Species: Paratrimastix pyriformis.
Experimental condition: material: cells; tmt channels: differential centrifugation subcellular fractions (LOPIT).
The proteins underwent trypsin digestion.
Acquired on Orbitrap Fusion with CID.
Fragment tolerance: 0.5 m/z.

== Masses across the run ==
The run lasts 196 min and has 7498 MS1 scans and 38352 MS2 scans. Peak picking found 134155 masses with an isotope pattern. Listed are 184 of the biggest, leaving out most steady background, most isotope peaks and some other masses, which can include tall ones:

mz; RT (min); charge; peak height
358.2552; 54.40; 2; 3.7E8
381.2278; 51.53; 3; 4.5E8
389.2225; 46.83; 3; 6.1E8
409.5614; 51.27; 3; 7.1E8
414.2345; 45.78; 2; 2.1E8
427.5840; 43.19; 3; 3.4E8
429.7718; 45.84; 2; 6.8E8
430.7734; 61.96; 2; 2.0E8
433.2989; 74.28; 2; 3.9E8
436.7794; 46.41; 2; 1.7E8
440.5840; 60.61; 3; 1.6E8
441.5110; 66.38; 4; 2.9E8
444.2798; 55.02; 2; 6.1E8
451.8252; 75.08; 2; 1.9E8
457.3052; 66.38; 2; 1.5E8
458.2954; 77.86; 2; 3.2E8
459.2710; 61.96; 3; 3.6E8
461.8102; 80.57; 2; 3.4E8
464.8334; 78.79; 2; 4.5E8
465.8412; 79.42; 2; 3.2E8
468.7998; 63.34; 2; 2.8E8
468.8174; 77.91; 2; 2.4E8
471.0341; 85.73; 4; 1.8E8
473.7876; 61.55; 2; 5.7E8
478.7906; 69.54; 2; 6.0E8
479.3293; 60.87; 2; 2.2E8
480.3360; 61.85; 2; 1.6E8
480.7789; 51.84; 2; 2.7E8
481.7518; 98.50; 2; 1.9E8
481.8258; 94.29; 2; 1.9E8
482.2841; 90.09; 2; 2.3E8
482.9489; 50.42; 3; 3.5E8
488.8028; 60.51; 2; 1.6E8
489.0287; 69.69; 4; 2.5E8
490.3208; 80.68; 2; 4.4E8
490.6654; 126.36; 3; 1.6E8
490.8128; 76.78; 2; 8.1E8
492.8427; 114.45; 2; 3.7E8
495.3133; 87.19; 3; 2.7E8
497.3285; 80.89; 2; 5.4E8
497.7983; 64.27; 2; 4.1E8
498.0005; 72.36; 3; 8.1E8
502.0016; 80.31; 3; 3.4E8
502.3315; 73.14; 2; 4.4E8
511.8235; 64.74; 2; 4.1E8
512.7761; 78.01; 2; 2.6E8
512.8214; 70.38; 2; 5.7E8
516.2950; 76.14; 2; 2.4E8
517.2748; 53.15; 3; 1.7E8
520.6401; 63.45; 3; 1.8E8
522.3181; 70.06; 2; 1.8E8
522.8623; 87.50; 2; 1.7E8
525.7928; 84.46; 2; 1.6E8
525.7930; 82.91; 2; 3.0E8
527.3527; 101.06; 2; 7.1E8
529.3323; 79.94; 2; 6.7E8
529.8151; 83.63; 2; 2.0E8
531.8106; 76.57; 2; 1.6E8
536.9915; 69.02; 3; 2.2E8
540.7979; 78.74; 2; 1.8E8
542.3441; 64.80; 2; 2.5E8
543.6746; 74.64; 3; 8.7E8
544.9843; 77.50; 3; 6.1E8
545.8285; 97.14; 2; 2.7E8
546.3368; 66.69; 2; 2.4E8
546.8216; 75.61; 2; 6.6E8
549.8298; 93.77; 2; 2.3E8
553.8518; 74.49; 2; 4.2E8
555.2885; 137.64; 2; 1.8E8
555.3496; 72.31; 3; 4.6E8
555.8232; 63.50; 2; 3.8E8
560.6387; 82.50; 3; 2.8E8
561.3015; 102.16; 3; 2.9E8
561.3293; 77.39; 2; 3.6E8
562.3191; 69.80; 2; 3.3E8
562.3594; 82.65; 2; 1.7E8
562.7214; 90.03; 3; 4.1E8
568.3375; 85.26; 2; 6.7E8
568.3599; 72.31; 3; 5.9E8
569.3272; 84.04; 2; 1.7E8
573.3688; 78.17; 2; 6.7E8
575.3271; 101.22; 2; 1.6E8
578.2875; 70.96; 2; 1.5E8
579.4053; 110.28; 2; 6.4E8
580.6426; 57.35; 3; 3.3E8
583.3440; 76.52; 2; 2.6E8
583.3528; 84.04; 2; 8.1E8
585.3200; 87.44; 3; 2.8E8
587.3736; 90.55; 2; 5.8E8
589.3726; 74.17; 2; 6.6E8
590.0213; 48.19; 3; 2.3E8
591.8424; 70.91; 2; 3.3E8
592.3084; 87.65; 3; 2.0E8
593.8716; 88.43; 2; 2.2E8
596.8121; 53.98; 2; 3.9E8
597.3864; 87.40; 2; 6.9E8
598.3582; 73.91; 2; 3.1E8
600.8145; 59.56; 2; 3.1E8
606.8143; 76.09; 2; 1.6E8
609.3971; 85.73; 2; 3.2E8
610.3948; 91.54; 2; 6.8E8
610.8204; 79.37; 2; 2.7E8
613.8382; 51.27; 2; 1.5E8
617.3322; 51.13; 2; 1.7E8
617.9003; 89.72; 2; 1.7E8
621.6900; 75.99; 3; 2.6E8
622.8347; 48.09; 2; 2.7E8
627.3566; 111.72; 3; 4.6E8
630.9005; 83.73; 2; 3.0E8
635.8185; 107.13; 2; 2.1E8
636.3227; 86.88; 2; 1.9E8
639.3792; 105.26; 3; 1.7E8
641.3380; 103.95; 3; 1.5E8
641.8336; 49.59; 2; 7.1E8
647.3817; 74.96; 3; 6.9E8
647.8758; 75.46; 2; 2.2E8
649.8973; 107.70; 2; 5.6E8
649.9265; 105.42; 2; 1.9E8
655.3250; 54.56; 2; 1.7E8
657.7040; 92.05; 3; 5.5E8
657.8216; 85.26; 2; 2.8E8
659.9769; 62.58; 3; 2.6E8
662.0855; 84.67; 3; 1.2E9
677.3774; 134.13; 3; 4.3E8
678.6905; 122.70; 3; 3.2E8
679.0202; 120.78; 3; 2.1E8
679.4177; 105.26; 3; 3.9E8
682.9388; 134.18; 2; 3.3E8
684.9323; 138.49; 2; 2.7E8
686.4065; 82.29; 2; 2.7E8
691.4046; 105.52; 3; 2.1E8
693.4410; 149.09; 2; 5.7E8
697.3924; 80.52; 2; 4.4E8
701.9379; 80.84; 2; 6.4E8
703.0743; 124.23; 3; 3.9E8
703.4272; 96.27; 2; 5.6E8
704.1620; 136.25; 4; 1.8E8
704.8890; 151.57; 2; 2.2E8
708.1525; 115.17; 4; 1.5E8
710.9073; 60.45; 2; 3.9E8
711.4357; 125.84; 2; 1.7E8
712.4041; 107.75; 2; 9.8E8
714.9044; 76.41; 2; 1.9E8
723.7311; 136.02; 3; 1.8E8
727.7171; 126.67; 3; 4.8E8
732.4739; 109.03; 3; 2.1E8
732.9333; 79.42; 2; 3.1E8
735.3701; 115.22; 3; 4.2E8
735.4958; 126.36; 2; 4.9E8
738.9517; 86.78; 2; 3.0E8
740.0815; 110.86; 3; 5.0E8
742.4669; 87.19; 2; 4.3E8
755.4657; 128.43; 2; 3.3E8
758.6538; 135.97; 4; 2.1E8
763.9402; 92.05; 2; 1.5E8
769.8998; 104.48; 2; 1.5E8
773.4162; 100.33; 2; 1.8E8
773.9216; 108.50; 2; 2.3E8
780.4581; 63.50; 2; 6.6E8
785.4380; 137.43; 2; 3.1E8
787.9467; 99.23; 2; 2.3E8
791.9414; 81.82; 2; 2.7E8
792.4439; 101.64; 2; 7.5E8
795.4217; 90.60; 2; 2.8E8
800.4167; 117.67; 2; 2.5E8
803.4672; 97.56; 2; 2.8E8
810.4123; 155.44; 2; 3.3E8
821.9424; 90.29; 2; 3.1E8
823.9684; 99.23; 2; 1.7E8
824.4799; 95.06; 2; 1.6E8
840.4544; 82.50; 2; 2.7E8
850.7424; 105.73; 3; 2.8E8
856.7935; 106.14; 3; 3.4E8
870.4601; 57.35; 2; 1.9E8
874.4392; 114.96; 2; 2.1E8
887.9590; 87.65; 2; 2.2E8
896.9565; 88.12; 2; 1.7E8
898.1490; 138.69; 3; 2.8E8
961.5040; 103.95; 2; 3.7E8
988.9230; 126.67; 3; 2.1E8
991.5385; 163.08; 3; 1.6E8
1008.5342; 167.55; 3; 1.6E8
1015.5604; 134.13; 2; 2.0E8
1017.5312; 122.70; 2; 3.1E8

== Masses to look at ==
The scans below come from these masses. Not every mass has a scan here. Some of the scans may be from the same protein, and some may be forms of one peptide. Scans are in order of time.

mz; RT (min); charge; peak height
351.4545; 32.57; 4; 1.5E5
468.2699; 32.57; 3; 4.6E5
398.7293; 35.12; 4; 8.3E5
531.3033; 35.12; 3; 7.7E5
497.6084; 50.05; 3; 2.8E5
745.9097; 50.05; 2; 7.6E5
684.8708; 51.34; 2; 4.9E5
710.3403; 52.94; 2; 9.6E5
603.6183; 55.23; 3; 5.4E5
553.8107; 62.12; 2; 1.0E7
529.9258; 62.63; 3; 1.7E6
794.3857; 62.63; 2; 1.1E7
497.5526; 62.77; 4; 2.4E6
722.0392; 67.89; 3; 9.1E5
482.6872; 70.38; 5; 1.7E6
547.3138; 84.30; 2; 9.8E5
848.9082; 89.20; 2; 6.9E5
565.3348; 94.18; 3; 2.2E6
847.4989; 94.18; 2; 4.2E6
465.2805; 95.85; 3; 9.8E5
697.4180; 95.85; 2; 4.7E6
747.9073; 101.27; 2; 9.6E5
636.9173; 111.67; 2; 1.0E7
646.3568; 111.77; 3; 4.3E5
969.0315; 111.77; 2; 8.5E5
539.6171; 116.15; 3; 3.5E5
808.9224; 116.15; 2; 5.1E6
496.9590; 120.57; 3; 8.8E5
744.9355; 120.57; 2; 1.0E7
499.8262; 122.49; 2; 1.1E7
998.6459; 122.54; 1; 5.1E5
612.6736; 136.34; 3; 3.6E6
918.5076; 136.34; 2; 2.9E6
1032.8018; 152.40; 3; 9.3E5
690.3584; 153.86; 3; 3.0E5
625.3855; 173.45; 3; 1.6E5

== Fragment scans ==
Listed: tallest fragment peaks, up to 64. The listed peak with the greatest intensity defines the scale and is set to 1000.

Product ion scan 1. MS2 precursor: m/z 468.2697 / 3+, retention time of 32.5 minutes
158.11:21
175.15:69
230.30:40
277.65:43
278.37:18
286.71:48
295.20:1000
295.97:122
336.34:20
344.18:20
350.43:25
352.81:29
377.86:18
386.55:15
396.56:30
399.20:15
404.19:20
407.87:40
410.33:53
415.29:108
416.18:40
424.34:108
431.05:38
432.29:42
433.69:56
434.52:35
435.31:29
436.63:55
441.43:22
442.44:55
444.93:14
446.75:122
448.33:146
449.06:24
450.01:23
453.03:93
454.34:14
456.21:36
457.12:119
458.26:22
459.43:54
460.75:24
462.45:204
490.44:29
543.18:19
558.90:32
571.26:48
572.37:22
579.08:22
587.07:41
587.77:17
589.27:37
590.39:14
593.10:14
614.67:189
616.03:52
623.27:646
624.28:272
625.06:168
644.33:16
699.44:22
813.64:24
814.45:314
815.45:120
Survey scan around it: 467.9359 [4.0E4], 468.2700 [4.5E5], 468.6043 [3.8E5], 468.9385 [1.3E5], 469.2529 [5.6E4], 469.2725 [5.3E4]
Ions assigned:
- 175.15: y1 +R
- 295.20: y3^2 +GK(tmt)
- 352.81: y4^2 +D
- 490.44: y6^2 +FQ
- 558.90: y7^2 +H
- 424.34: b2 +(tmt)-GH
- 571.26: b3 +F
- 699.44: b4 +Q
- 814.45: b5 +D
- 614.67: b7^2 +GK(tmt)
- 462.45: prec-18^3
- 815.45: b5 13C
Proposed peptides:
1. (tmt)-GHFQDGK(tmt)R (confidence 0.98)
Protein: Radial spoke head 1 (PAPYR_1318, A0ABQ8UUT9)

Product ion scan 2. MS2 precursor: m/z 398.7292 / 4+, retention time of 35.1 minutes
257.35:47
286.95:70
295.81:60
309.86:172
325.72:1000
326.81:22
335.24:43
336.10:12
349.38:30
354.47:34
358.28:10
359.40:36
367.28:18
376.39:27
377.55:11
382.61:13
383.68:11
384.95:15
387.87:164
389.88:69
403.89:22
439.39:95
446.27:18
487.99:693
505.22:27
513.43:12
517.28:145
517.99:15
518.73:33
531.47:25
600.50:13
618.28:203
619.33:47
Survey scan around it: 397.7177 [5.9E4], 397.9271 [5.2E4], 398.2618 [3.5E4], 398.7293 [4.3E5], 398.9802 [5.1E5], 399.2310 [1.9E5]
Ions assigned:
- 376.39: y1 +K(tmt)
- 403.89: y5^2
- 439.39: y6^2 +A
- 487.99: y7^2 +P
- 517.28: b3 +(tmt)-SEA
- 618.28: b4 +T
- 309.86: b4^2
- 325.72: y7^3 or y3^2
- 619.33: b4 13C
Proposed peptides:
1. (tmt)-SEATPAVGHHK(tmt) (confidence 0.99)
Protein: Response regulator (PAPYR_5557, A0ABQ8UH70)

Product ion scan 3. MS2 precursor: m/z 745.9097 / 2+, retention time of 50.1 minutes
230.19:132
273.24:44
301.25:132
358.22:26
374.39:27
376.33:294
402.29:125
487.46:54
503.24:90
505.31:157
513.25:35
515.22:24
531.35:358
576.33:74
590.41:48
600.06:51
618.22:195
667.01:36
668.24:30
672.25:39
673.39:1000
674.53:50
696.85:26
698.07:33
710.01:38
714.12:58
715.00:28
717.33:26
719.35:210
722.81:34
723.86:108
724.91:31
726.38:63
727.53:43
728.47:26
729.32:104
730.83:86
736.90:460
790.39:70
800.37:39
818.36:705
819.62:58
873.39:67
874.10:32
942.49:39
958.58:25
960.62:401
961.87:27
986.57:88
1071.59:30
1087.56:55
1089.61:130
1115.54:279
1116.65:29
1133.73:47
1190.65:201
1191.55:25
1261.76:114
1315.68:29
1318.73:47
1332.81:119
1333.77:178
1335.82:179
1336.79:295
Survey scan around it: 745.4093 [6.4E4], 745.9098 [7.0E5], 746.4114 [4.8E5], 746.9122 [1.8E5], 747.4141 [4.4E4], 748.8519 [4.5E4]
Ions assigned:
- 376.33: y1 +K(tmt)
- 505.31: y2 +E
- 576.33: y3 +A
- 673.39: y4 +P
- 960.62: y7 +SEA
- 1089.61: y8 +E
- 1190.65: y9 +T
- 301.25: b1 +(tmt)-A
- 402.29: b2 +T
- 531.35: b3 +E
- 618.22: b4 +S
- 818.36: b6 +EA
- 986.57: b8 +PA
- 1115.54: b9 +E
- 358.22: y1-18
- 726.38: y5-18
- 942.49: y7-18
- 1071.59: y8-18
- 513.25: b3-18
- 729.32: b5-18
- 800.37: b6-18
- 273.24: a1
- 374.39: a2
- 503.24: a3
- 590.41: a4
- 958.58: a8
- 1087.56: a9
- 736.90: prec-18^2
- 674.53: y4 13C
- 1116.65: b9 13C
- 1191.55: y9 13C
Proposed peptides:
1. (tmt)-ATESEAPAEK(tmt) (confidence 0.99)
Protein: Response regulator (PAPYR_5557, A0ABQ8UH70)

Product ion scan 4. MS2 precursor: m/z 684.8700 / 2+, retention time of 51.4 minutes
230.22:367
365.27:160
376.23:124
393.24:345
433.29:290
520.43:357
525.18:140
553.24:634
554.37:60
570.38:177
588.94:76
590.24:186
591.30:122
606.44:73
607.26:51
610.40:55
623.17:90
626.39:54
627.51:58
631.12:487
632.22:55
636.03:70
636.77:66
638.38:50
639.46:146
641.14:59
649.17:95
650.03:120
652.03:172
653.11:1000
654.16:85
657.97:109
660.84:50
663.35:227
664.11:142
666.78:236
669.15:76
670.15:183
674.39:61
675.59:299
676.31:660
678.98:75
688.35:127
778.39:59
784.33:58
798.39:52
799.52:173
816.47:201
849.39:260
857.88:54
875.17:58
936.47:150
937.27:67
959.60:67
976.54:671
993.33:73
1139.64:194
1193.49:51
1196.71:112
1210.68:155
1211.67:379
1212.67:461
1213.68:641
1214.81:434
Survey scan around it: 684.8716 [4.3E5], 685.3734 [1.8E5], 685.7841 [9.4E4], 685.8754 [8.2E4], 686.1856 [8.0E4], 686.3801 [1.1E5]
Ions assigned:
- 376.23: y1 +K(tmt)
- 433.29: y2 +G
- 520.43: y3 +S
- 688.35: y5 +PA
- 816.47: y6 +Q
- 976.54: y7 +C(cam)
- 393.24: b1 +(tmt)-Y
- 553.24: b2 +C(cam)
- 778.39: b4 +QP
- 849.39: b5 +A
- 936.47: b6 +S
- 993.33: b7 +G
- 798.39: y6-18
- 799.52: y6-17
- 959.60: y7-17
- 663.35: b3-18
- 365.27: a1
- 525.18: a2
- 554.37: b2 13C
Proposed peptides:
1. (tmt)-YC(cam)QPASGK(tmt) (confidence 0.99)
Protein: Twinfilin (PAPYR_4858, A0ABQ8UPP7)

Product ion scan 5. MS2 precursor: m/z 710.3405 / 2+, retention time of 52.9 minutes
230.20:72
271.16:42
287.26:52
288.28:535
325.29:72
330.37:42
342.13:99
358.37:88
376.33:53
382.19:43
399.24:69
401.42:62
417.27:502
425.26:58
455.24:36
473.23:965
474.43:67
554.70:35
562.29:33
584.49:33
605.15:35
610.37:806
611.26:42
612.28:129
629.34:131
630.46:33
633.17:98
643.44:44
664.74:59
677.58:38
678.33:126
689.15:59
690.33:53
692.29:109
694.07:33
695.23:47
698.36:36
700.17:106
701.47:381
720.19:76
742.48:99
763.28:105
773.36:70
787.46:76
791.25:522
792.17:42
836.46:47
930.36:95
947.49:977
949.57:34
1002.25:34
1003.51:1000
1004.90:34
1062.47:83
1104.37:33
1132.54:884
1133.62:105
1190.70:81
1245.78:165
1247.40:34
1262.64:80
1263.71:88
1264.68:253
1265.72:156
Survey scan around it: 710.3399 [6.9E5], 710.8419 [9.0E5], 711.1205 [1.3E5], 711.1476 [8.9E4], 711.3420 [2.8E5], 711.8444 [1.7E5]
Ions assigned:
- 288.28: y2 +IR
- 417.27: y3 +E
- 629.34: y5 +PD
- 700.17: y6 +A
- 787.46: y7 +S
- 947.49: y8 +C(cam)
- 1062.47: y9 +D
- 287.26: b1 +(tmt)-G
- 358.37: b2 +A
- 473.23: b3 +D
- 633.17: b4 +C(cam)
- 720.19: b5 +S
- 791.25: b6 +A
- 1003.51: b8 +PD
- 1132.54: b9 +E
- 1245.78: b10 +I
- 271.16: y2-17
- 399.24: y3-18
- 612.28: y5-17
- 930.36: y8-17
- 455.24: b3-18
- 773.36: b6-18
- 330.37: a2
- 692.29: a5
- 701.47: prec-18^2
- 630.46: y5 13C
- 792.17: b6 13C
Proposed peptides:
1. (tmt)-GADC(cam)SAPDEIR (confidence 0.99)
Protein: ABC transporter F family member 3 (PAPYR_3759, A0ABQ8UMK5)

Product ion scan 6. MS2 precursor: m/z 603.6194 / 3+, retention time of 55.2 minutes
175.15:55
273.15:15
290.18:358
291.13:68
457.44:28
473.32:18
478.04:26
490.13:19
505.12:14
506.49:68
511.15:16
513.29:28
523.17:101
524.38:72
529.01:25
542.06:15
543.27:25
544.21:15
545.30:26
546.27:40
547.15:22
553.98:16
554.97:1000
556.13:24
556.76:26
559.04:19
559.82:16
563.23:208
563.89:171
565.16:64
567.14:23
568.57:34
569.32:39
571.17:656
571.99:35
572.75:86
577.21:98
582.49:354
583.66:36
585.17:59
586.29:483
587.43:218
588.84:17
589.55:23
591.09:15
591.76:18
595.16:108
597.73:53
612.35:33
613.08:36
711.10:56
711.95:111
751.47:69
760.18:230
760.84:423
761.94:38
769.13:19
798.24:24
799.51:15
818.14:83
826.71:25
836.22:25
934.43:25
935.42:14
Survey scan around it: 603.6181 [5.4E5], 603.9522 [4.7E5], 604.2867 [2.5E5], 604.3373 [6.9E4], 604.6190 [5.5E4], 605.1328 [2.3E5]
Ions assigned: none made
Proposed peptides: unknown

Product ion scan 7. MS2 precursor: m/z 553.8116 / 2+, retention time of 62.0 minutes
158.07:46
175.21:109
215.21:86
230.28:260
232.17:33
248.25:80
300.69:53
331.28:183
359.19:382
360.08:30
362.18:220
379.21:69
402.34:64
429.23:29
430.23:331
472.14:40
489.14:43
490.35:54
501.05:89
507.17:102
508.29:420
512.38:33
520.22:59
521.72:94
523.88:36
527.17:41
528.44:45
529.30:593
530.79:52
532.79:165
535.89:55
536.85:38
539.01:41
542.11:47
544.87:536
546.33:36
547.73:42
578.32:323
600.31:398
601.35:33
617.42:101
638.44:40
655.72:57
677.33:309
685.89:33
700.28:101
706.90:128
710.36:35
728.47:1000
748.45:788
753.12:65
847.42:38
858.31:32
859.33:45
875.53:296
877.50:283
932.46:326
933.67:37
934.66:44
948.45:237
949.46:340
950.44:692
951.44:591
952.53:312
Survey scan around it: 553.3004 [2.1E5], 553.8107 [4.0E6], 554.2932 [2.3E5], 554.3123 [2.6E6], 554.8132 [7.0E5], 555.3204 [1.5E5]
Ions assigned:
- 175.21: y1 +R
- 232.17: y2 +G
- 379.21: y3 +F
- 507.17: y4 +Q
- 578.32: y5 +A
- 677.33: y6 +V
- 748.45: y7 +A
- 359.19: b1 +(tmt)-E
- 430.23: b2 +A
- 529.30: b3 +V
- 600.31: b4 +A
- 728.47: b5 +Q
- 875.53: b6 +F
- 932.46: b7 +G
- 158.07: y1-17
- 362.18: y3-17
- 710.36: b5-18
- 331.28: a1
- 402.34: a2
- 847.42: a6
- 544.87: prec-18^2
- 360.08: b1 13C
- 601.35: b4 13C
Proposed peptides:
1. (tmt)-EAVAQFGR (confidence 0.99)
Protein: Twinfilin (PAPYR_4858, A0ABQ8UPP7)

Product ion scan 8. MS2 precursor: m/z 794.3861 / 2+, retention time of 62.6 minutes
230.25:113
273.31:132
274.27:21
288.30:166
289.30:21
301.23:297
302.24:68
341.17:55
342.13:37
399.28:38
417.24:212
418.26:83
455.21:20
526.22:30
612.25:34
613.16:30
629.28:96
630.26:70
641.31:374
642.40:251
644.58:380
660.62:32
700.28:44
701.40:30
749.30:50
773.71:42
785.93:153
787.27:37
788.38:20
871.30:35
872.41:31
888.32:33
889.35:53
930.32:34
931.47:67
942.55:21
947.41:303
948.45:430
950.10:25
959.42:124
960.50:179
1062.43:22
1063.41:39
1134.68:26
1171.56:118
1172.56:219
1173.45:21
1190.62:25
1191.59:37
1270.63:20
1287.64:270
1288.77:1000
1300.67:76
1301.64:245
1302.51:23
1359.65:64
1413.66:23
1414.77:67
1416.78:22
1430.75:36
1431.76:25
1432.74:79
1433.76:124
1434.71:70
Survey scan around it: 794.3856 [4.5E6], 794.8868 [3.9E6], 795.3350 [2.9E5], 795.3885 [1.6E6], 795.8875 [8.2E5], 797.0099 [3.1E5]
Against scan 5, the neutral mass is about 168.09 Da heavier. Recurring here: that scan's y2, y3, y5, y6, y7, y8 and y9. Moved by the same mass: scan 5's b1 to 455.21 (b3 here), b2 to 526.22 (b4 here), b3 to 641.31 (b5 here), b5 to 888.32 (b7 here), b6 to 959.42 (b8 here).
Ions assigned:
- 288.30: y2 +IR
- 417.24: y3 +E
- 629.28: y5 +PD
- 700.28: y6 +A
- 787.27: y7 +S
- 947.41: y8 +C(cam)
- 1062.43: y9 +D
- 1190.62: y11 +GA
- 1287.64: y12 +P
- 644.58: y12^2
- 301.23: b1 +(tmt)-A
- 455.21: b3 +PG
- 526.22: b4 +A
- 641.31: b5 +D
- 888.32: b7 +C(cam)S
- 959.42: b8 +A
- 1171.56: b10 +PD
- 1300.67: b11 +E
- 1413.66: b12 +I
- 399.28: y3-18
- 612.25: y5-17
- 930.32: y8-17
- 1172.56: y11-18
- 1270.63: y12-17
- 273.31: a1
- 931.47: a8
- 418.26: y3 13C
- 788.38: y7 13C
Proposed peptides:
1. (tmt)-APGADC(cam)SAPDEIR (confidence 0.99)
Protein: ABC transporter F family member 3 (PAPYR_3759, A0ABQ8UMK5)

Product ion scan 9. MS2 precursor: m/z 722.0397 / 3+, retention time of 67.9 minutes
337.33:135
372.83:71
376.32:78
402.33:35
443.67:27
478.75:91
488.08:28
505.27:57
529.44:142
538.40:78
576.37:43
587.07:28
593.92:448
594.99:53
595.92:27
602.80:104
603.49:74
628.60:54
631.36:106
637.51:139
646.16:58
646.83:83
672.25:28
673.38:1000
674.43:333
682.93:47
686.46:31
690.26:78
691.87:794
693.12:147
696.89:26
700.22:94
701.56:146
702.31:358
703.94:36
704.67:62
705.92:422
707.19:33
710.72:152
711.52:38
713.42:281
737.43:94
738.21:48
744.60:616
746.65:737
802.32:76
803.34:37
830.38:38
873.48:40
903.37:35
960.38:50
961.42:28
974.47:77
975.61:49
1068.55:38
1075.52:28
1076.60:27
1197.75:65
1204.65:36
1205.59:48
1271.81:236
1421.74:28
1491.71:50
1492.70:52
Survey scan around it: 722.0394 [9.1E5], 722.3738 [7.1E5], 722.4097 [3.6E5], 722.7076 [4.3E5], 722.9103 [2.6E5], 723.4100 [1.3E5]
Against scan 3, this peptide measures about 673.29 Da heavier. Shared peaks include scan 3's y1, y2, y3 and y4. Shifted by that mass: that scan's b1 to 974.47 (b8 here), b2 to 1075.52 (b9 here), b3 to 1204.65 (b10 here), b6 to 1491.71 (b13 here).
Ions assigned:
- 376.32: y1 +K(tmt)
- 505.27: y2 +E
- 576.37: y3 +A
- 673.38: y4 +P
- 337.33: y4^2
- 744.60: y5 +A
- 372.83: y5^2
- 873.48: y6 +E
- 631.36: y10^2
- 802.32: b6
- 903.37: b7 +T
- 974.47: b8 +A
- 1075.52: b9 +T
- 538.40: b9^2
- 1204.65: b10 +E
- 602.80: b10^2
- 710.72: b12^2 +SE
- 1491.71: b13 +A
- 746.65: b13^2
- 713.42: b5-18
- 478.75: b8-18^2
- 529.44: b9-18^2
- 593.92: b10-18^2
- 637.51: b11-18^2
- 737.43: b13-18^2
- 402.33: a2
- 674.43: y4 13C
- 803.34: b6 13C
- 975.61: b8 13C
- 1492.70: b13 13C
Proposed peptides:
1. (tmt)-AEEATATATESEAPAEK(tmt) (confidence 0.99)
Protein: Response regulator (PAPYR_5557, A0ABQ8UH70)

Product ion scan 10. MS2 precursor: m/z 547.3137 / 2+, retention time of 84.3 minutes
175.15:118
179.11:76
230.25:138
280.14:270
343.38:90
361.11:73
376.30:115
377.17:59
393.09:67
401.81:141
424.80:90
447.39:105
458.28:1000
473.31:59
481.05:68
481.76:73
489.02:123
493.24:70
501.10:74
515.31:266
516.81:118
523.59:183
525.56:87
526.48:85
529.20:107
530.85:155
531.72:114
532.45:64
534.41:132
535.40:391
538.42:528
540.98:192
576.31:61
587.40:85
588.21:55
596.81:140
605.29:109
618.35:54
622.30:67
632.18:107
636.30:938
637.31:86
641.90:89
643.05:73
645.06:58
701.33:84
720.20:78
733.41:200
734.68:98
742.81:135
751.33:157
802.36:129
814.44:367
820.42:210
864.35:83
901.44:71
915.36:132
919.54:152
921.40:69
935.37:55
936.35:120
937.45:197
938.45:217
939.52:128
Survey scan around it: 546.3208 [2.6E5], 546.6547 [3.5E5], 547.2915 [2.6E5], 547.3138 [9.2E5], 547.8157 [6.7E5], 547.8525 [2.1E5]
Ions assigned:
- 175.15: y1 +R
- 361.11: y3 +SV
- 636.30: y5 +FQ
- 751.33: y6 +D
- 376.30: y6^2
- 343.38: b1 +(tmt)-L
- 458.28: b2 +D
- 605.29: b3 +F
- 733.41: b4 +Q
- 820.42: b5 +S
- 919.54: b6 +V
- 618.35: y5-18
- 587.40: b3-18
- 802.36: b5-18
- 901.44: b6-18
- 538.42: prec-18^2
- 637.31: y5 13C
Proposed peptides:
1. (tmt)-LDFQSVR (confidence 0.99)
Protein: NADPH--hemoprotein reductase (PAPYR_1254, A0ABQ8UUH2)

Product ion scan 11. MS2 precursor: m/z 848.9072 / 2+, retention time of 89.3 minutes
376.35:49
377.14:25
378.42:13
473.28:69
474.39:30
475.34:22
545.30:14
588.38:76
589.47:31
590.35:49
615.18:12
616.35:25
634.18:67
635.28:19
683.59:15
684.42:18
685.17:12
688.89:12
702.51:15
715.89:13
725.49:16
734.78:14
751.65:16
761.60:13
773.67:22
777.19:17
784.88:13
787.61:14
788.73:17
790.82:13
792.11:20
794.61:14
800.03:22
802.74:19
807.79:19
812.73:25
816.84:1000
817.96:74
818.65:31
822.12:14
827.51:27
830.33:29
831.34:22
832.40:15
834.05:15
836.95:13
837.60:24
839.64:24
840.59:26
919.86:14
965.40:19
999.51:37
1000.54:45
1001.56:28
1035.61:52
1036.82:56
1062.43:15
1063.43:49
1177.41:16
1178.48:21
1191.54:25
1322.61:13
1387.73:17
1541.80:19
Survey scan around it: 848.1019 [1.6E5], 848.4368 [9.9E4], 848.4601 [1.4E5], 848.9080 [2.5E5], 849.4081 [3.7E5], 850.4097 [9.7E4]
Ions assigned:
- 634.18: y5
- 377.14: b1 +(tmt)-M(ox)
- 1063.43: b7
- 1322.61: b9 +QM
- 616.35: y5-18
Proposed peptides:
1. (tmt)-M(ox)EEISLDQMEAR (confidence 0.90)
Protein: ABC transporter F family member 3 (PAPYR_3759, A0ABQ8UMK5)

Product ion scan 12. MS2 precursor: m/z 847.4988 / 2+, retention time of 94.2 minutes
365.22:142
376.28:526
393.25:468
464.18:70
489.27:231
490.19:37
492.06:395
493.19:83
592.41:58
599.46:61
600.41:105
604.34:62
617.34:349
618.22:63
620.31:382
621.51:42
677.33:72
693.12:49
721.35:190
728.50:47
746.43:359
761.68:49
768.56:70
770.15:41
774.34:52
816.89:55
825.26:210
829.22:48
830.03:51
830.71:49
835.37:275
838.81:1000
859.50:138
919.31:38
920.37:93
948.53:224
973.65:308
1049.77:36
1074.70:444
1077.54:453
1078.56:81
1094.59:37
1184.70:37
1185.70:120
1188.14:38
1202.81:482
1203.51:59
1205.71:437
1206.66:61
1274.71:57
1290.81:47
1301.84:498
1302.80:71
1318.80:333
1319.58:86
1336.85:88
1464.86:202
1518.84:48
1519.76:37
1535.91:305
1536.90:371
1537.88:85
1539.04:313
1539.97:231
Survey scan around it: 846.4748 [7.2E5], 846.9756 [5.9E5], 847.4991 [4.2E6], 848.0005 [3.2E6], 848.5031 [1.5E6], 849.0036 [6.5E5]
Ions assigned:
- 376.28: y1 +K(tmt)
- 489.27: y2 +I
- 617.34: y3 +Q
- 746.43: y4 +E
- 859.50: y5 +L
- 973.65: y6 +N
- 1074.70: y7 +T
- 1202.81: y8 +Q
- 1301.84: y9 +V
- 393.25: b1 +(tmt)-Y
- 492.06: b2 +V
- 620.31: b3 +Q
- 721.35: b4 +T
- 835.37: b5 +N
- 948.53: b6 +L
- 1077.54: b7 +E
- 1205.71: b8 +Q
- 1318.80: b9 +I
- 599.46: y3-18
- 600.41: y3-17
- 728.50: y4-18
- 1184.70: y8-18
- 1185.70: y8-17
- 365.22: a1
- 464.18: a2
- 592.41: a3
- 1290.81: a9
- 838.81: prec-18^2
- 490.19: y2 13C
- 493.19: b2 13C
- 618.22: y3 13C
- 621.51: b3 13C
- 1078.56: b7 13C
- 1206.66: b8 13C
- 1302.80: y9 13C
Proposed peptides:
1. (tmt)-YVQTNLEQIK(tmt) (confidence 0.99)
Protein: Response regulator (PAPYR_5557, A0ABQ8UH70)

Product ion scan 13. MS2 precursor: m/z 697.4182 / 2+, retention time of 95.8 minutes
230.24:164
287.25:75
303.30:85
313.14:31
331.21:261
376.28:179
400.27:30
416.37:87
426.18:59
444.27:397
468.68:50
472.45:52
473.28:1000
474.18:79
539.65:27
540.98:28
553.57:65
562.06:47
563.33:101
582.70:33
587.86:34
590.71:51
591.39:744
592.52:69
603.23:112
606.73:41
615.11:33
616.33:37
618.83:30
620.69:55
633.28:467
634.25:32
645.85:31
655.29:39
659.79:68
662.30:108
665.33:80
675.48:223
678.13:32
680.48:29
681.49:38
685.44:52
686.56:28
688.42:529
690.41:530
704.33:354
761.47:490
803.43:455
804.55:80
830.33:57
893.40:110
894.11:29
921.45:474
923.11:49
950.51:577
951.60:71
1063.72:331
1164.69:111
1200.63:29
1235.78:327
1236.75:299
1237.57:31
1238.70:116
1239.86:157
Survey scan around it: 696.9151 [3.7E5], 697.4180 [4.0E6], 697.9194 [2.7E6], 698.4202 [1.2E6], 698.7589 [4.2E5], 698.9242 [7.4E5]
Ions assigned:
- 376.28: y1 +K(tmt)
- 473.28: y2 +P
- 633.28: y3 +C(cam)
- 704.33: y4 +A
- 803.43: y5 +V
- 950.51: y6 +F
- 1063.72: y7 +L
- 331.21: b1 +(tmt)-T
- 444.27: b2 +L
- 591.39: b3 +F
- 690.41: b4 +V
- 761.47: b5 +A
- 921.45: b6 +C(cam)
- 616.33: y3-17
- 426.18: b2-18
- 303.30: a1
- 416.37: a2
- 563.33: a3
- 893.40: a6
- 688.42: prec-18^2
- 474.18: y2 13C
- 592.52: b3 13C
- 634.25: y3 13C
- 804.55: y5 13C
- 951.60: y6 13C
Proposed peptides:
1. (tmt)-TLFVAC(cam)PK(tmt) (confidence 0.99)
Protein: ABC3 transporter permease C-terminal domain-containing protein (PAPYR_3178, A0ABQ8UQ25)

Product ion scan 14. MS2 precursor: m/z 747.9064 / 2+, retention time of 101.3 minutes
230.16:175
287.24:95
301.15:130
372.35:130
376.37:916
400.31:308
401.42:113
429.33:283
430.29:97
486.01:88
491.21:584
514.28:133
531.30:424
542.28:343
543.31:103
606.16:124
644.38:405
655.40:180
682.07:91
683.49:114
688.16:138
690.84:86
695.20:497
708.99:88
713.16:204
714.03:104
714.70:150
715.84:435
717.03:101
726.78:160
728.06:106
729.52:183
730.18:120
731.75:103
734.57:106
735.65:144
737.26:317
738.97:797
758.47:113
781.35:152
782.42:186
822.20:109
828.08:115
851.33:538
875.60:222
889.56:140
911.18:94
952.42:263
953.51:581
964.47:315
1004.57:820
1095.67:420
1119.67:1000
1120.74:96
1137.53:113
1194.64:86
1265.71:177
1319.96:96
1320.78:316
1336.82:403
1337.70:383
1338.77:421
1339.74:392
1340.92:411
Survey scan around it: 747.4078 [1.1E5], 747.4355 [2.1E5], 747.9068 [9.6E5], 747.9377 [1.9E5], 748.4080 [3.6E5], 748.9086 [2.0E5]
Ions assigned:
- 376.37: y1 +K(tmt)
- 491.21: y2 +D
- 606.16: y3 +D
- 737.26: y4 +M
- 851.33: y5 +N
- 964.47: y6 +I
- 1095.67: y7 +M
- 287.24: b1 +(tmt)-G
- 400.31: b2 +I
- 531.30: b3 +M
- 644.38: b4 +I
- 758.47: b5 +N
- 889.56: b6 +M
- 1004.57: b7 +D
- 1119.67: b8 +D
- 372.35: a2
- 738.97: prec-18^2
- 401.42: b2 13C
- 1120.74: b8 13C
Proposed peptides:
1. (tmt)-GIMINMDDK(tmt) (confidence 0.99)
Protein: RNA-binding protein 25 (PAPYR_11312, A0ABQ8U8Z2)

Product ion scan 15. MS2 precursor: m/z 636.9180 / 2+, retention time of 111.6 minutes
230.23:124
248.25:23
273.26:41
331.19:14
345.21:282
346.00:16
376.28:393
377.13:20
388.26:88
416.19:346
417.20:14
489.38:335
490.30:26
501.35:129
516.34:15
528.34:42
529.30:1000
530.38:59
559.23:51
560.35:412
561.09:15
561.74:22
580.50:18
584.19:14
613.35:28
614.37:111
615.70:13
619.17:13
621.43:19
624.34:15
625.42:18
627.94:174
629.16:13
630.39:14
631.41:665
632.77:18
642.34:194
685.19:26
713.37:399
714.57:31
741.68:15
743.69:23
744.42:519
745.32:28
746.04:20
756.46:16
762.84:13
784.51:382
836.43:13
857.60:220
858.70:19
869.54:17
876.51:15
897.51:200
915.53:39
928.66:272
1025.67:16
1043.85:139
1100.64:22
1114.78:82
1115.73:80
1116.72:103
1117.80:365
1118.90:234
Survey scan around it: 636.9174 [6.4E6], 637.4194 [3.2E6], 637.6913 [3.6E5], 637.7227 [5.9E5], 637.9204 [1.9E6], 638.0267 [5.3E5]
Ions assigned:
- 376.28: y1 +K(tmt)
- 489.38: y2 +L
- 560.35: y3 +A
- 631.41: y4 +A
- 744.42: y5 +I
- 857.60: y6 +L
- 928.66: y7 +A
- 345.21: b1 +(tmt)-D
- 416.19: b2 +A
- 529.30: b3 +L
- 642.34: b4 +I
- 713.37: b5 +A
- 784.51: b6 +A
- 897.51: b7 +L
- 613.35: y4-18
- 388.26: a2
- 501.35: a3
- 614.37: y4-17 or a4
- 627.94: prec-18^2
- 377.13: y1 13C
- 417.20: b2 13C
- 490.30: y2 13C
- 530.38: b3 13C
- 745.32: y5 13C
- 858.70: y6 13C
Proposed peptides:
1. (tmt)-DALIAALK(tmt) (confidence 0.99)
Protein: ABC transporter F family member 3 (PAPYR_3759, A0ABQ8UMK5)

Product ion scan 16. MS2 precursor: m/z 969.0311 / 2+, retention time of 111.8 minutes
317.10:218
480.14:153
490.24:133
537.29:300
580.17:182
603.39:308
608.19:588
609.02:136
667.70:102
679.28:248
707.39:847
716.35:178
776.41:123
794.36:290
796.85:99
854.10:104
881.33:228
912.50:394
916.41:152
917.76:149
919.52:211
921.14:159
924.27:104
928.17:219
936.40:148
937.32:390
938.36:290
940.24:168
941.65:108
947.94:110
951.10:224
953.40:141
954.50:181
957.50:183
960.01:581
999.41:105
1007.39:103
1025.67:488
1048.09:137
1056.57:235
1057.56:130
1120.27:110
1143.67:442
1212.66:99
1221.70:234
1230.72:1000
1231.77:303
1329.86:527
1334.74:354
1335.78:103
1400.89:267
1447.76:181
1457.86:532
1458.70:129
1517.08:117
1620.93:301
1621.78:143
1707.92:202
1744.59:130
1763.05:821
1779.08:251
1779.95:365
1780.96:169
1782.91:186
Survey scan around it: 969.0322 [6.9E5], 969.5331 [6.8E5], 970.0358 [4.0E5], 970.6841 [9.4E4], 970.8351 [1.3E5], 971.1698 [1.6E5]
Ions assigned:
- 490.24: y4
- 603.39: y5 +L
- 716.35: y6 +L
- 912.50: y8 +PV
- 999.41: y9 +S
- 1056.57: y10 +G
- 1143.67: y11 +S
- 1230.72: y12 +S
- 1329.86: y13 +V
- 1400.89: y14 +A
- 1457.86: y15 +G
- 1620.93: y16 +Y
- 317.10: b1 +(tmt)-S
- 480.14: b2 +Y
- 537.29: b3 +G
- 608.19: b4 +A
- 707.39: b5 +V
- 794.36: b6 +S
- 881.33: b7 +S
- 1025.67: b9 +GS
- 1221.70: b11 +PV
- 1334.74: b12 +L
- 1447.76: b13 +L
- 1763.05: b16 +SID
- 1212.66: y12-18
- 776.41: b6-18
- 1007.39: b9-18
- 960.01: prec-18^2
- 609.02: b4 13C
- 1057.56: y10 13C
- 1231.77: y12 13C
- 1335.78: b12 13C
- 1458.70: y15 13C
- 1621.78: y16 13C
Proposed peptides:
1. (tmt)-SYGAVSSGSPVLLSIDR (confidence 0.99)
Protein: ABC3 transporter permease C-terminal domain-containing protein (PAPYR_3178, A0ABQ8UQ25)

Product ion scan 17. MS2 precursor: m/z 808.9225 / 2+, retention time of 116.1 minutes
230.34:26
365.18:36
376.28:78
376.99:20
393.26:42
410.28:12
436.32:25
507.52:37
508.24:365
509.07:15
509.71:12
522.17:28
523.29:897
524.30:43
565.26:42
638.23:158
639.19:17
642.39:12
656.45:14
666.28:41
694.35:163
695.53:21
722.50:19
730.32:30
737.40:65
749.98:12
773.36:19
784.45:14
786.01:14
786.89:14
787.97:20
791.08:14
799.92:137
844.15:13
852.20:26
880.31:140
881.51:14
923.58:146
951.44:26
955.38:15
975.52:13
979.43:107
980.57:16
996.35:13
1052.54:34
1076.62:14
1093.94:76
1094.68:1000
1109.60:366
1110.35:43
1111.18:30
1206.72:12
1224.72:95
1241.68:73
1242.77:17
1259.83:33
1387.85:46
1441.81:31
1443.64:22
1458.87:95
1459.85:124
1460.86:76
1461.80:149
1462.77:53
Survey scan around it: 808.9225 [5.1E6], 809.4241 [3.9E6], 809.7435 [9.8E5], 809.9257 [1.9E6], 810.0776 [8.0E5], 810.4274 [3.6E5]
Ions assigned:
- 376.28: y1 +K(tmt)
- 523.29: y2 +F
- 638.23: y3 +D
- 737.40: y4 +V
- 923.58: y5 +W
- 1052.54: y6 +E
- 1109.60: y7 +G
- 1224.72: y8 +D
- 393.26: b1 +(tmt)-Y
- 508.24: b2 +D
- 565.26: b3 +G
- 694.35: b4 +E
- 880.31: b5 +W
- 979.43: b6 +V
- 1094.68: b7 +D
- 1241.68: b8 +F
- 365.18: a1
- 666.28: a4
- 951.44: a6
- 799.92: prec-18^2
- 509.07: b2 13C
- 524.30: y2 13C
- 639.19: y3 13C
- 695.53: b4 13C
- 881.51: b5 13C
- 980.57: b6 13C
- 1242.77: b8 13C
Proposed peptides:
1. (tmt)-YDGEWVDFK(tmt) (confidence 0.99)
Protein: Radial spoke head 1 (PAPYR_1318, A0ABQ8UUT9)

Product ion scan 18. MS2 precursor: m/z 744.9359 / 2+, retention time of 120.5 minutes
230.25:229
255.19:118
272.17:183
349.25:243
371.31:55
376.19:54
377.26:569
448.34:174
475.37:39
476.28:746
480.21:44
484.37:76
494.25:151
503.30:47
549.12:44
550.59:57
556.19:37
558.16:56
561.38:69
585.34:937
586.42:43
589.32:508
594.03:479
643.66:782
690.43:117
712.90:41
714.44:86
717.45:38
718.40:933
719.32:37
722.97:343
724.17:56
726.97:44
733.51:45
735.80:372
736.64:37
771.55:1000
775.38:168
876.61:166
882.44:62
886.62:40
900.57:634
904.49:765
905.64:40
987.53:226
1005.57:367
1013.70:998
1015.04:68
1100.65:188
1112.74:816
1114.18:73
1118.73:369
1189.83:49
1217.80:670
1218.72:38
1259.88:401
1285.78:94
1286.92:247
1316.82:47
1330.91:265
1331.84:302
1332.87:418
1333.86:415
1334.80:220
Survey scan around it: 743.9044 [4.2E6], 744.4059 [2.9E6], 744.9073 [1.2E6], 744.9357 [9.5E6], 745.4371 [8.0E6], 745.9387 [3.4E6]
Ions assigned:
- 272.17: y2 +PR
- 371.31: y3 +V
- 484.37: y4 +L
- 585.34: y5 +T
- 714.44: y6 +E
- 771.55: y7 +G
- 900.57: y8 +E
- 1013.70: y9 +L
- 1112.74: y10 +V
- 377.26: b1 +(tmt)-F
- 476.28: b2 +V
- 589.32: b3 +L
- 718.40: b4 +E
- 775.38: b5 +G
- 904.49: b6 +E
- 1005.57: b7 +T
- 1118.73: b8 +L
- 1217.80: b9 +V
- 255.19: y2-17
- 882.44: y8-18
- 886.62: b6-18
- 987.53: b7-18
- 1100.65: b8-18
- 349.25: a1
- 448.34: a2
- 561.38: a3
- 690.43: a4
- 876.61: a6
- 1189.83: a9
- 735.80: prec-18^2
- 586.42: y5 13C
- 719.32: b4 13C
- 905.64: b6 13C
- 1218.72: b9 13C
Proposed peptides:
1. (tmt)-FVLEGETLVPR (confidence 0.99)
Protein: Twinfilin (PAPYR_4858, A0ABQ8UPP7)

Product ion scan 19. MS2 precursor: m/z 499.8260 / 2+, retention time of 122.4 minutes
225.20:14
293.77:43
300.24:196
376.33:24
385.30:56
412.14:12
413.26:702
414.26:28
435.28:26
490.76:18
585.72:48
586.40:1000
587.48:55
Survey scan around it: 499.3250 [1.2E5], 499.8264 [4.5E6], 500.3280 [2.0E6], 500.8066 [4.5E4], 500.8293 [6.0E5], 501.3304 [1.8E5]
Ions assigned:
- 376.33: y1 +K(tmt)
- 586.40: y3 +PI
- 435.28: y6^2 +IGI
- 300.24: b3 +(ac)-SIG
- 413.26: b4 +I
- 225.20: b2-18
- 385.30: a4
- 414.26: b4 13C
- 587.48: y3 13C
Proposed peptides:
1. (ac)-SIGIPIK(tmt) (confidence 0.99)
Protein: Small nuclear ribonucleoprotein Sm D3 (PAPYR_3121, A0ABQ8UPX6)

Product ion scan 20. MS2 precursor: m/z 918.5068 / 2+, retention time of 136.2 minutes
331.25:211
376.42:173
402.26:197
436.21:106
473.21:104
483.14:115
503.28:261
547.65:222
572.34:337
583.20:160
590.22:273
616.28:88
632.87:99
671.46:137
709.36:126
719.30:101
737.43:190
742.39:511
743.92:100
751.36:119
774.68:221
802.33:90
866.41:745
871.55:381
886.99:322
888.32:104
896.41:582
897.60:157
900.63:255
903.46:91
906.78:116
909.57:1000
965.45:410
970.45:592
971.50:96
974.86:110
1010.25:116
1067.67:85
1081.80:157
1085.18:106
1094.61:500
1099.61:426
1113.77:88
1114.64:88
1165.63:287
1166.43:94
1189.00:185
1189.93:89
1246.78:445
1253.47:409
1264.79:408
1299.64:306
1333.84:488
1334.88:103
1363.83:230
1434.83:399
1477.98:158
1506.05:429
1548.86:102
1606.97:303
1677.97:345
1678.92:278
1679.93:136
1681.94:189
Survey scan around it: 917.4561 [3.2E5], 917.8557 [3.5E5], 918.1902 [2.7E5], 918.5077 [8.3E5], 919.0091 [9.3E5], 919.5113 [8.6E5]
Ions assigned:
- 473.21: y4
- 572.34: y5 +V
- 671.46: y6 +V
- 742.39: y7 +A
- 871.55: y8 +E
- 436.21: y8^2
- 970.45: y9 +V
- 1099.61: y10 +E
- 1246.78: y11 +F
- 1333.84: y12 +S
- 1434.83: y13 +T
- 1506.05: y14 +A
- 331.25: b1 +(tmt)-T
- 402.26: b2 +A
- 503.28: b3 +T
- 590.22: b4 +S
- 737.43: b5 +F
- 866.41: b6 +E
- 965.45: b7 +V
- 1094.61: b8 +E
- 1165.63: b9 +A
- 1264.79: b10 +V
- 1363.83: b11 +V
- 1477.98: b12 +N
- 1548.86: b13 +A
- 719.30: b5-18
- 709.36: a5
- 909.57: prec-18^2
- 971.50: y9 13C
- 1334.88: y12 13C
Proposed peptides:
1. (tmt)-TATSFEVEAVVNALR (confidence 0.99)
Protein: ABC3 transporter permease C-terminal domain-containing protein (PAPYR_3178, A0ABQ8UQ25)

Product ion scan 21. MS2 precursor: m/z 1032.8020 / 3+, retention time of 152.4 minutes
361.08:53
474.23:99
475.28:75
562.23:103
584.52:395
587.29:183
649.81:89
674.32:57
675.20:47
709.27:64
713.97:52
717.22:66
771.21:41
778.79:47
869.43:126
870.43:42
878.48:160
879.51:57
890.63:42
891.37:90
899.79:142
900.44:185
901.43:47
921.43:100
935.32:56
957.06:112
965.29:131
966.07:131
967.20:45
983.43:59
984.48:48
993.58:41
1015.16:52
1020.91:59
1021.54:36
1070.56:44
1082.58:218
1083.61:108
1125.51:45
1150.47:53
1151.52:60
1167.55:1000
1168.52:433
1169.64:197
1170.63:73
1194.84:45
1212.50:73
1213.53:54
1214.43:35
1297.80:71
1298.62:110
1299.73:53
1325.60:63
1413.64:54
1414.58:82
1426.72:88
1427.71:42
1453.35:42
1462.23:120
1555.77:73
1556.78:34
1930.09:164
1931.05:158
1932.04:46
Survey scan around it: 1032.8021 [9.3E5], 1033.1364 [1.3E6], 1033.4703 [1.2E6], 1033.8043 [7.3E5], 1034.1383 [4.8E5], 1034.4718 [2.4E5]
Ions assigned:
- 562.23: y5
- 709.27: y6 +F
- 869.43: y7 +C(cam)
- 983.43: y8 +N
- 1070.56: y9 +S
- 1167.55: y10 +P
- 584.52: y10^2
- 1298.62: y11 +M
- 1413.64: y12 +D
- 771.21: y13^2 +Q
- 474.23: b2 +(tmt)-MI
- 587.29: b3 +L
- 674.32: b4 +S
- 878.48: b6 +GF
- 1082.58: b8 +GF
- 1297.80: b10 +SQ
- 1426.72: b11 +E
- 1555.77: b12 +E
- 899.79: b14^2 +QD
- 1930.09: b15 +M
- 1194.84: b19^2
- 1150.47: y10-17
- 1151.52: b9-18
- 649.81: y11^2 or b10^2
- 965.29: b15^2 or y8-18
- 870.43: y7 13C
- 879.51: b6 13C
- 1083.61: b8 13C
- 1168.52: y10 13C
- 1299.73: y11 13C
- 1427.71: b11 13C
- 1556.78: b12 13C
- 1931.05: b15 13C
Proposed peptides:
1. (tmt)-MILSGFGFSQEEQDMPSNC(cam)FSGGWR (confidence 0.99)
Protein: ABC transporter F family member 3 (PAPYR_3759, A0ABQ8UMK5)

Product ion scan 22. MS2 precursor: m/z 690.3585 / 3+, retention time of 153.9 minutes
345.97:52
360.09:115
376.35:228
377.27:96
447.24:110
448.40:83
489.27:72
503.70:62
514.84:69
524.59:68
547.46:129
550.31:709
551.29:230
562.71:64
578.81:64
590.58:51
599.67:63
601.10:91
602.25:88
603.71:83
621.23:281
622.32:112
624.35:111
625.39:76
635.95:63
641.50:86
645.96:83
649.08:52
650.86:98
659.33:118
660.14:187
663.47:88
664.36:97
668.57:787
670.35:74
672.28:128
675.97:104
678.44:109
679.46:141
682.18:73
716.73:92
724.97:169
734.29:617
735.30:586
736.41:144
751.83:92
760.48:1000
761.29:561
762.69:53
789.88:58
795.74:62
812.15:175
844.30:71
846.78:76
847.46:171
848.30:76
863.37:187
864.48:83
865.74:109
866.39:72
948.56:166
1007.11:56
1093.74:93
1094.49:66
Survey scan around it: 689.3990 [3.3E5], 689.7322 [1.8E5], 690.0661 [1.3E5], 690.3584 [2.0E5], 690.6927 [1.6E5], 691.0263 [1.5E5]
Ions assigned:
- 550.31: y4
- 621.23: y5 +A
- 735.30: y6 +N
- 863.37: y7 +Q
- 562.71: y9^2 +M(ox)L
- 668.57: y11^2 +PD
- 846.78: y14^2 +MIL
- 734.29: b4
- 547.46: b7^2 +PDM(ox)
- 603.71: b8^2 +L
- 760.48: b11^2 +QNA
- 724.97: y12^2 or b10^2
- 551.29: y4 13C
- 622.32: y5 13C
- 736.41: y6 13C
- 864.48: y7 13C
Proposed peptides:
1. (tmt)-FMILPDM(ox)LQNAPMFR (confidence 0.65)
2. (tmt)-FM(ox)ILPDMLQNAPMFR (confidence 0.35)
Too few site-determining ions to place the modification firmly.
Protein: Small nuclear ribonucleoprotein Sm D3 (PAPYR_3121, A0ABQ8UPX6)

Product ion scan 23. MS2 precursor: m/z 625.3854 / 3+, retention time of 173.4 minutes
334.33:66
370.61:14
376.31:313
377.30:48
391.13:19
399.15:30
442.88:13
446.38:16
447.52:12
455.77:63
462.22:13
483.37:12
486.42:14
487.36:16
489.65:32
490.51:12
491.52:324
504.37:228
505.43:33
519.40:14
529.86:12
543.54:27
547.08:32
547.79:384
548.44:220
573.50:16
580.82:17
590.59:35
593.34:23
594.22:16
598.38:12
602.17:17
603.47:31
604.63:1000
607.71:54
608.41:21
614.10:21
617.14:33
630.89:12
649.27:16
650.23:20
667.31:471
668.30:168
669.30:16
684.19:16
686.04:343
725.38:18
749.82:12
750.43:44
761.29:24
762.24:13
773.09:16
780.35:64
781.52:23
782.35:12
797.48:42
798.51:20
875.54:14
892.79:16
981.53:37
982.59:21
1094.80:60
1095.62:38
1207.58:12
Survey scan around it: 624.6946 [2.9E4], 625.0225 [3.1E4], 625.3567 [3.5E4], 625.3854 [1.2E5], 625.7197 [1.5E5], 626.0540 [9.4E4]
Ions assigned:
- 376.31: y1 +K(tmt)
- 504.37: y2 +Q
- 667.31: y3 +Y
- 334.33: y3^2
- 797.48: b5
- 455.77: b6^2 +L
- 981.53: b7 +A
- 491.52: b7^2
- 1094.80: b8 +L
- 547.79: b8^2
- 604.63: b9^2 +I
- 686.04: b10^2 +Y
- 377.30: y1 13C
- 505.43: y2 13C
- 668.30: y3 13C
- 798.51: b5 13C
- 982.59: b7 13C
- 1095.62: b8 13C
Proposed peptides:
1. (tmt)-LPDELLALIYQK(tmt) (confidence 0.99)
Protein: F-box domain-containing protein (PAPYR_4776, A0ABQ8ULV2)

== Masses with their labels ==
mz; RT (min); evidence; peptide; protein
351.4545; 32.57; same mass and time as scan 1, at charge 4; (tmt)-GHFQDGK(tmt)R; Radial spoke head 1 (A0ABQ8UUT9)
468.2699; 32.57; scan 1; (tmt)-GHFQDGK(tmt)R; Radial spoke head 1 (A0ABQ8UUT9)
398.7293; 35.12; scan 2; (tmt)-SEATPAVGHHK(tmt); Response regulator (A0ABQ8UH70)
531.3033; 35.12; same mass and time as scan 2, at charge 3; (tmt)-SEATPAVGHHK(tmt); Response regulator (A0ABQ8UH70)
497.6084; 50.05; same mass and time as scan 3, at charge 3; (tmt)-ATESEAPAEK(tmt); Response regulator (A0ABQ8UH70)
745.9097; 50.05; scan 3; (tmt)-ATESEAPAEK(tmt); Response regulator (A0ABQ8UH70)
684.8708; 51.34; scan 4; (tmt)-YC(cam)QPASGK(tmt); Twinfilin (A0ABQ8UPP7)
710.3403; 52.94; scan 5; (tmt)-GADC(cam)SAPDEIR; ABC transporter F family member 3 (A0ABQ8UMK5)
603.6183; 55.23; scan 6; unassigned; -
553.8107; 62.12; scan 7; (tmt)-EAVAQFGR; Twinfilin (A0ABQ8UPP7)
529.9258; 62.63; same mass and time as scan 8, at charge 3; (tmt)-APGADC(cam)SAPDEIR; ABC transporter F family member 3 (A0ABQ8UMK5)
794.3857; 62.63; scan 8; (tmt)-APGADC(cam)SAPDEIR; ABC transporter F family member 3 (A0ABQ8UMK5)
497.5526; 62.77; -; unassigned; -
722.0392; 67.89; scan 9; (tmt)-AEEATATATESEAPAEK(tmt); Response regulator (A0ABQ8UH70)
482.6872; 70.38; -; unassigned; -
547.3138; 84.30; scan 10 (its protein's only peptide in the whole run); (tmt)-LDFQSVR; NADPH--hemoprotein reductase (A0ABQ8UUH2) (rests on one peptide)
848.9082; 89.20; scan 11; (tmt)-M(ox)EEISLDQMEAR; ABC transporter F family member 3 (A0ABQ8UMK5)
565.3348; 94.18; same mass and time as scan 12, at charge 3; (tmt)-YVQTNLEQIK(tmt); Response regulator (A0ABQ8UH70)
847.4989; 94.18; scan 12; (tmt)-YVQTNLEQIK(tmt); Response regulator (A0ABQ8UH70)
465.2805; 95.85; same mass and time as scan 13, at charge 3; (tmt)-TLFVAC(cam)PK(tmt); ABC3 transporter permease C-terminal domain-containing protein (A0ABQ8UQ25)
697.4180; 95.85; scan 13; (tmt)-TLFVAC(cam)PK(tmt); ABC3 transporter permease C-terminal domain-containing protein (A0ABQ8UQ25)
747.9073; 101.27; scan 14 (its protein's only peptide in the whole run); (tmt)-GIMINMDDK(tmt); RNA-binding protein 25 (A0ABQ8U8Z2) (rests on one peptide)
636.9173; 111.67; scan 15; (tmt)-DALIAALK(tmt); ABC transporter F family member 3 (A0ABQ8UMK5)
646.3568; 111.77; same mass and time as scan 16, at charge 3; (tmt)-SYGAVSSGSPVLLSIDR; ABC3 transporter permease C-terminal domain-containing protein (A0ABQ8UQ25)
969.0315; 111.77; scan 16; (tmt)-SYGAVSSGSPVLLSIDR; ABC3 transporter permease C-terminal domain-containing protein (A0ABQ8UQ25)
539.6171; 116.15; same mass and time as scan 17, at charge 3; (tmt)-YDGEWVDFK(tmt); Radial spoke head 1 (A0ABQ8UUT9)
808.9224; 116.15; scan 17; (tmt)-YDGEWVDFK(tmt); Radial spoke head 1 (A0ABQ8UUT9)
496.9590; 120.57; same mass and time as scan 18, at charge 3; (tmt)-FVLEGETLVPR; Twinfilin (A0ABQ8UPP7)
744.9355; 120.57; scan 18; (tmt)-FVLEGETLVPR; Twinfilin (A0ABQ8UPP7)
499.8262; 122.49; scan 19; (ac)-SIGIPIK(tmt); Small nuclear ribonucleoprotein Sm D3 (A0ABQ8UPX6)
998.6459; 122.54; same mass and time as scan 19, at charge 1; (ac)-SIGIPIK(tmt); Small nuclear ribonucleoprotein Sm D3 (A0ABQ8UPX6)
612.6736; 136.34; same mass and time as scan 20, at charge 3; (tmt)-TATSFEVEAVVNALR; ABC3 transporter permease C-terminal domain-containing protein (A0ABQ8UQ25)
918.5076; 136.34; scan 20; (tmt)-TATSFEVEAVVNALR; ABC3 transporter permease C-terminal domain-containing protein (A0ABQ8UQ25)
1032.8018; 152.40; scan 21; (tmt)-MILSGFGFSQEEQDMPSNC(cam)FSGGWR; ABC transporter F family member 3 (A0ABQ8UMK5)
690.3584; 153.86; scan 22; (tmt)-FMILPDM(ox)LQNAPMFR (site uncertain); Small nuclear ribonucleoprotein Sm D3 (A0ABQ8UPX6)
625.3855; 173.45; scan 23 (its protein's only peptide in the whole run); (tmt)-LPDELLALIYQK(tmt); F-box domain-containing protein (A0ABQ8ULV2) (rests on one peptide)

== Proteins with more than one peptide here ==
- Scans 1 and 17: 2 peptides of Radial spoke head 1 (PAPYR_1318, A0ABQ8UUT9). These scans cover residues 66-74 and 91-98 of its 283 residues.
- Scans 2, 3, 9 and 12: 4 peptides of Response regulator (PAPYR_5557, A0ABQ8UH70). These scans cover residues 2671-2687, 2697-2707 and 2716-2725 of its 2758 residues.
- Scans 4, 7 and 18: 3 peptides of Twinfilin (PAPYR_4858, A0ABQ8UPP7). These scans cover residues 24-34, 169-176 and 221-228 of its 427 residues.
- Scans 5, 8, 11, 15 and 21: 5 peptides of ABC transporter F family member 3 (PAPYR_3759, A0ABQ8UMK5). These scans cover residues 189-201, 333-344, 347-371 and 695-702 of its 754 residues.
- Scans 13, 16 and 20: 3 peptides of ABC3 transporter permease C-terminal domain-containing protein (PAPYR_3178, A0ABQ8UQ25). These scans cover residues 899-915 and 944-966 of its 1127 residues.
- Scans 19 and 22: 2 peptides of Small nuclear ribonucleoprotein Sm D3 (PAPYR_3121, A0ABQ8UPX6). These scans cover residues 2-8 and 70-84 of its 128 residues.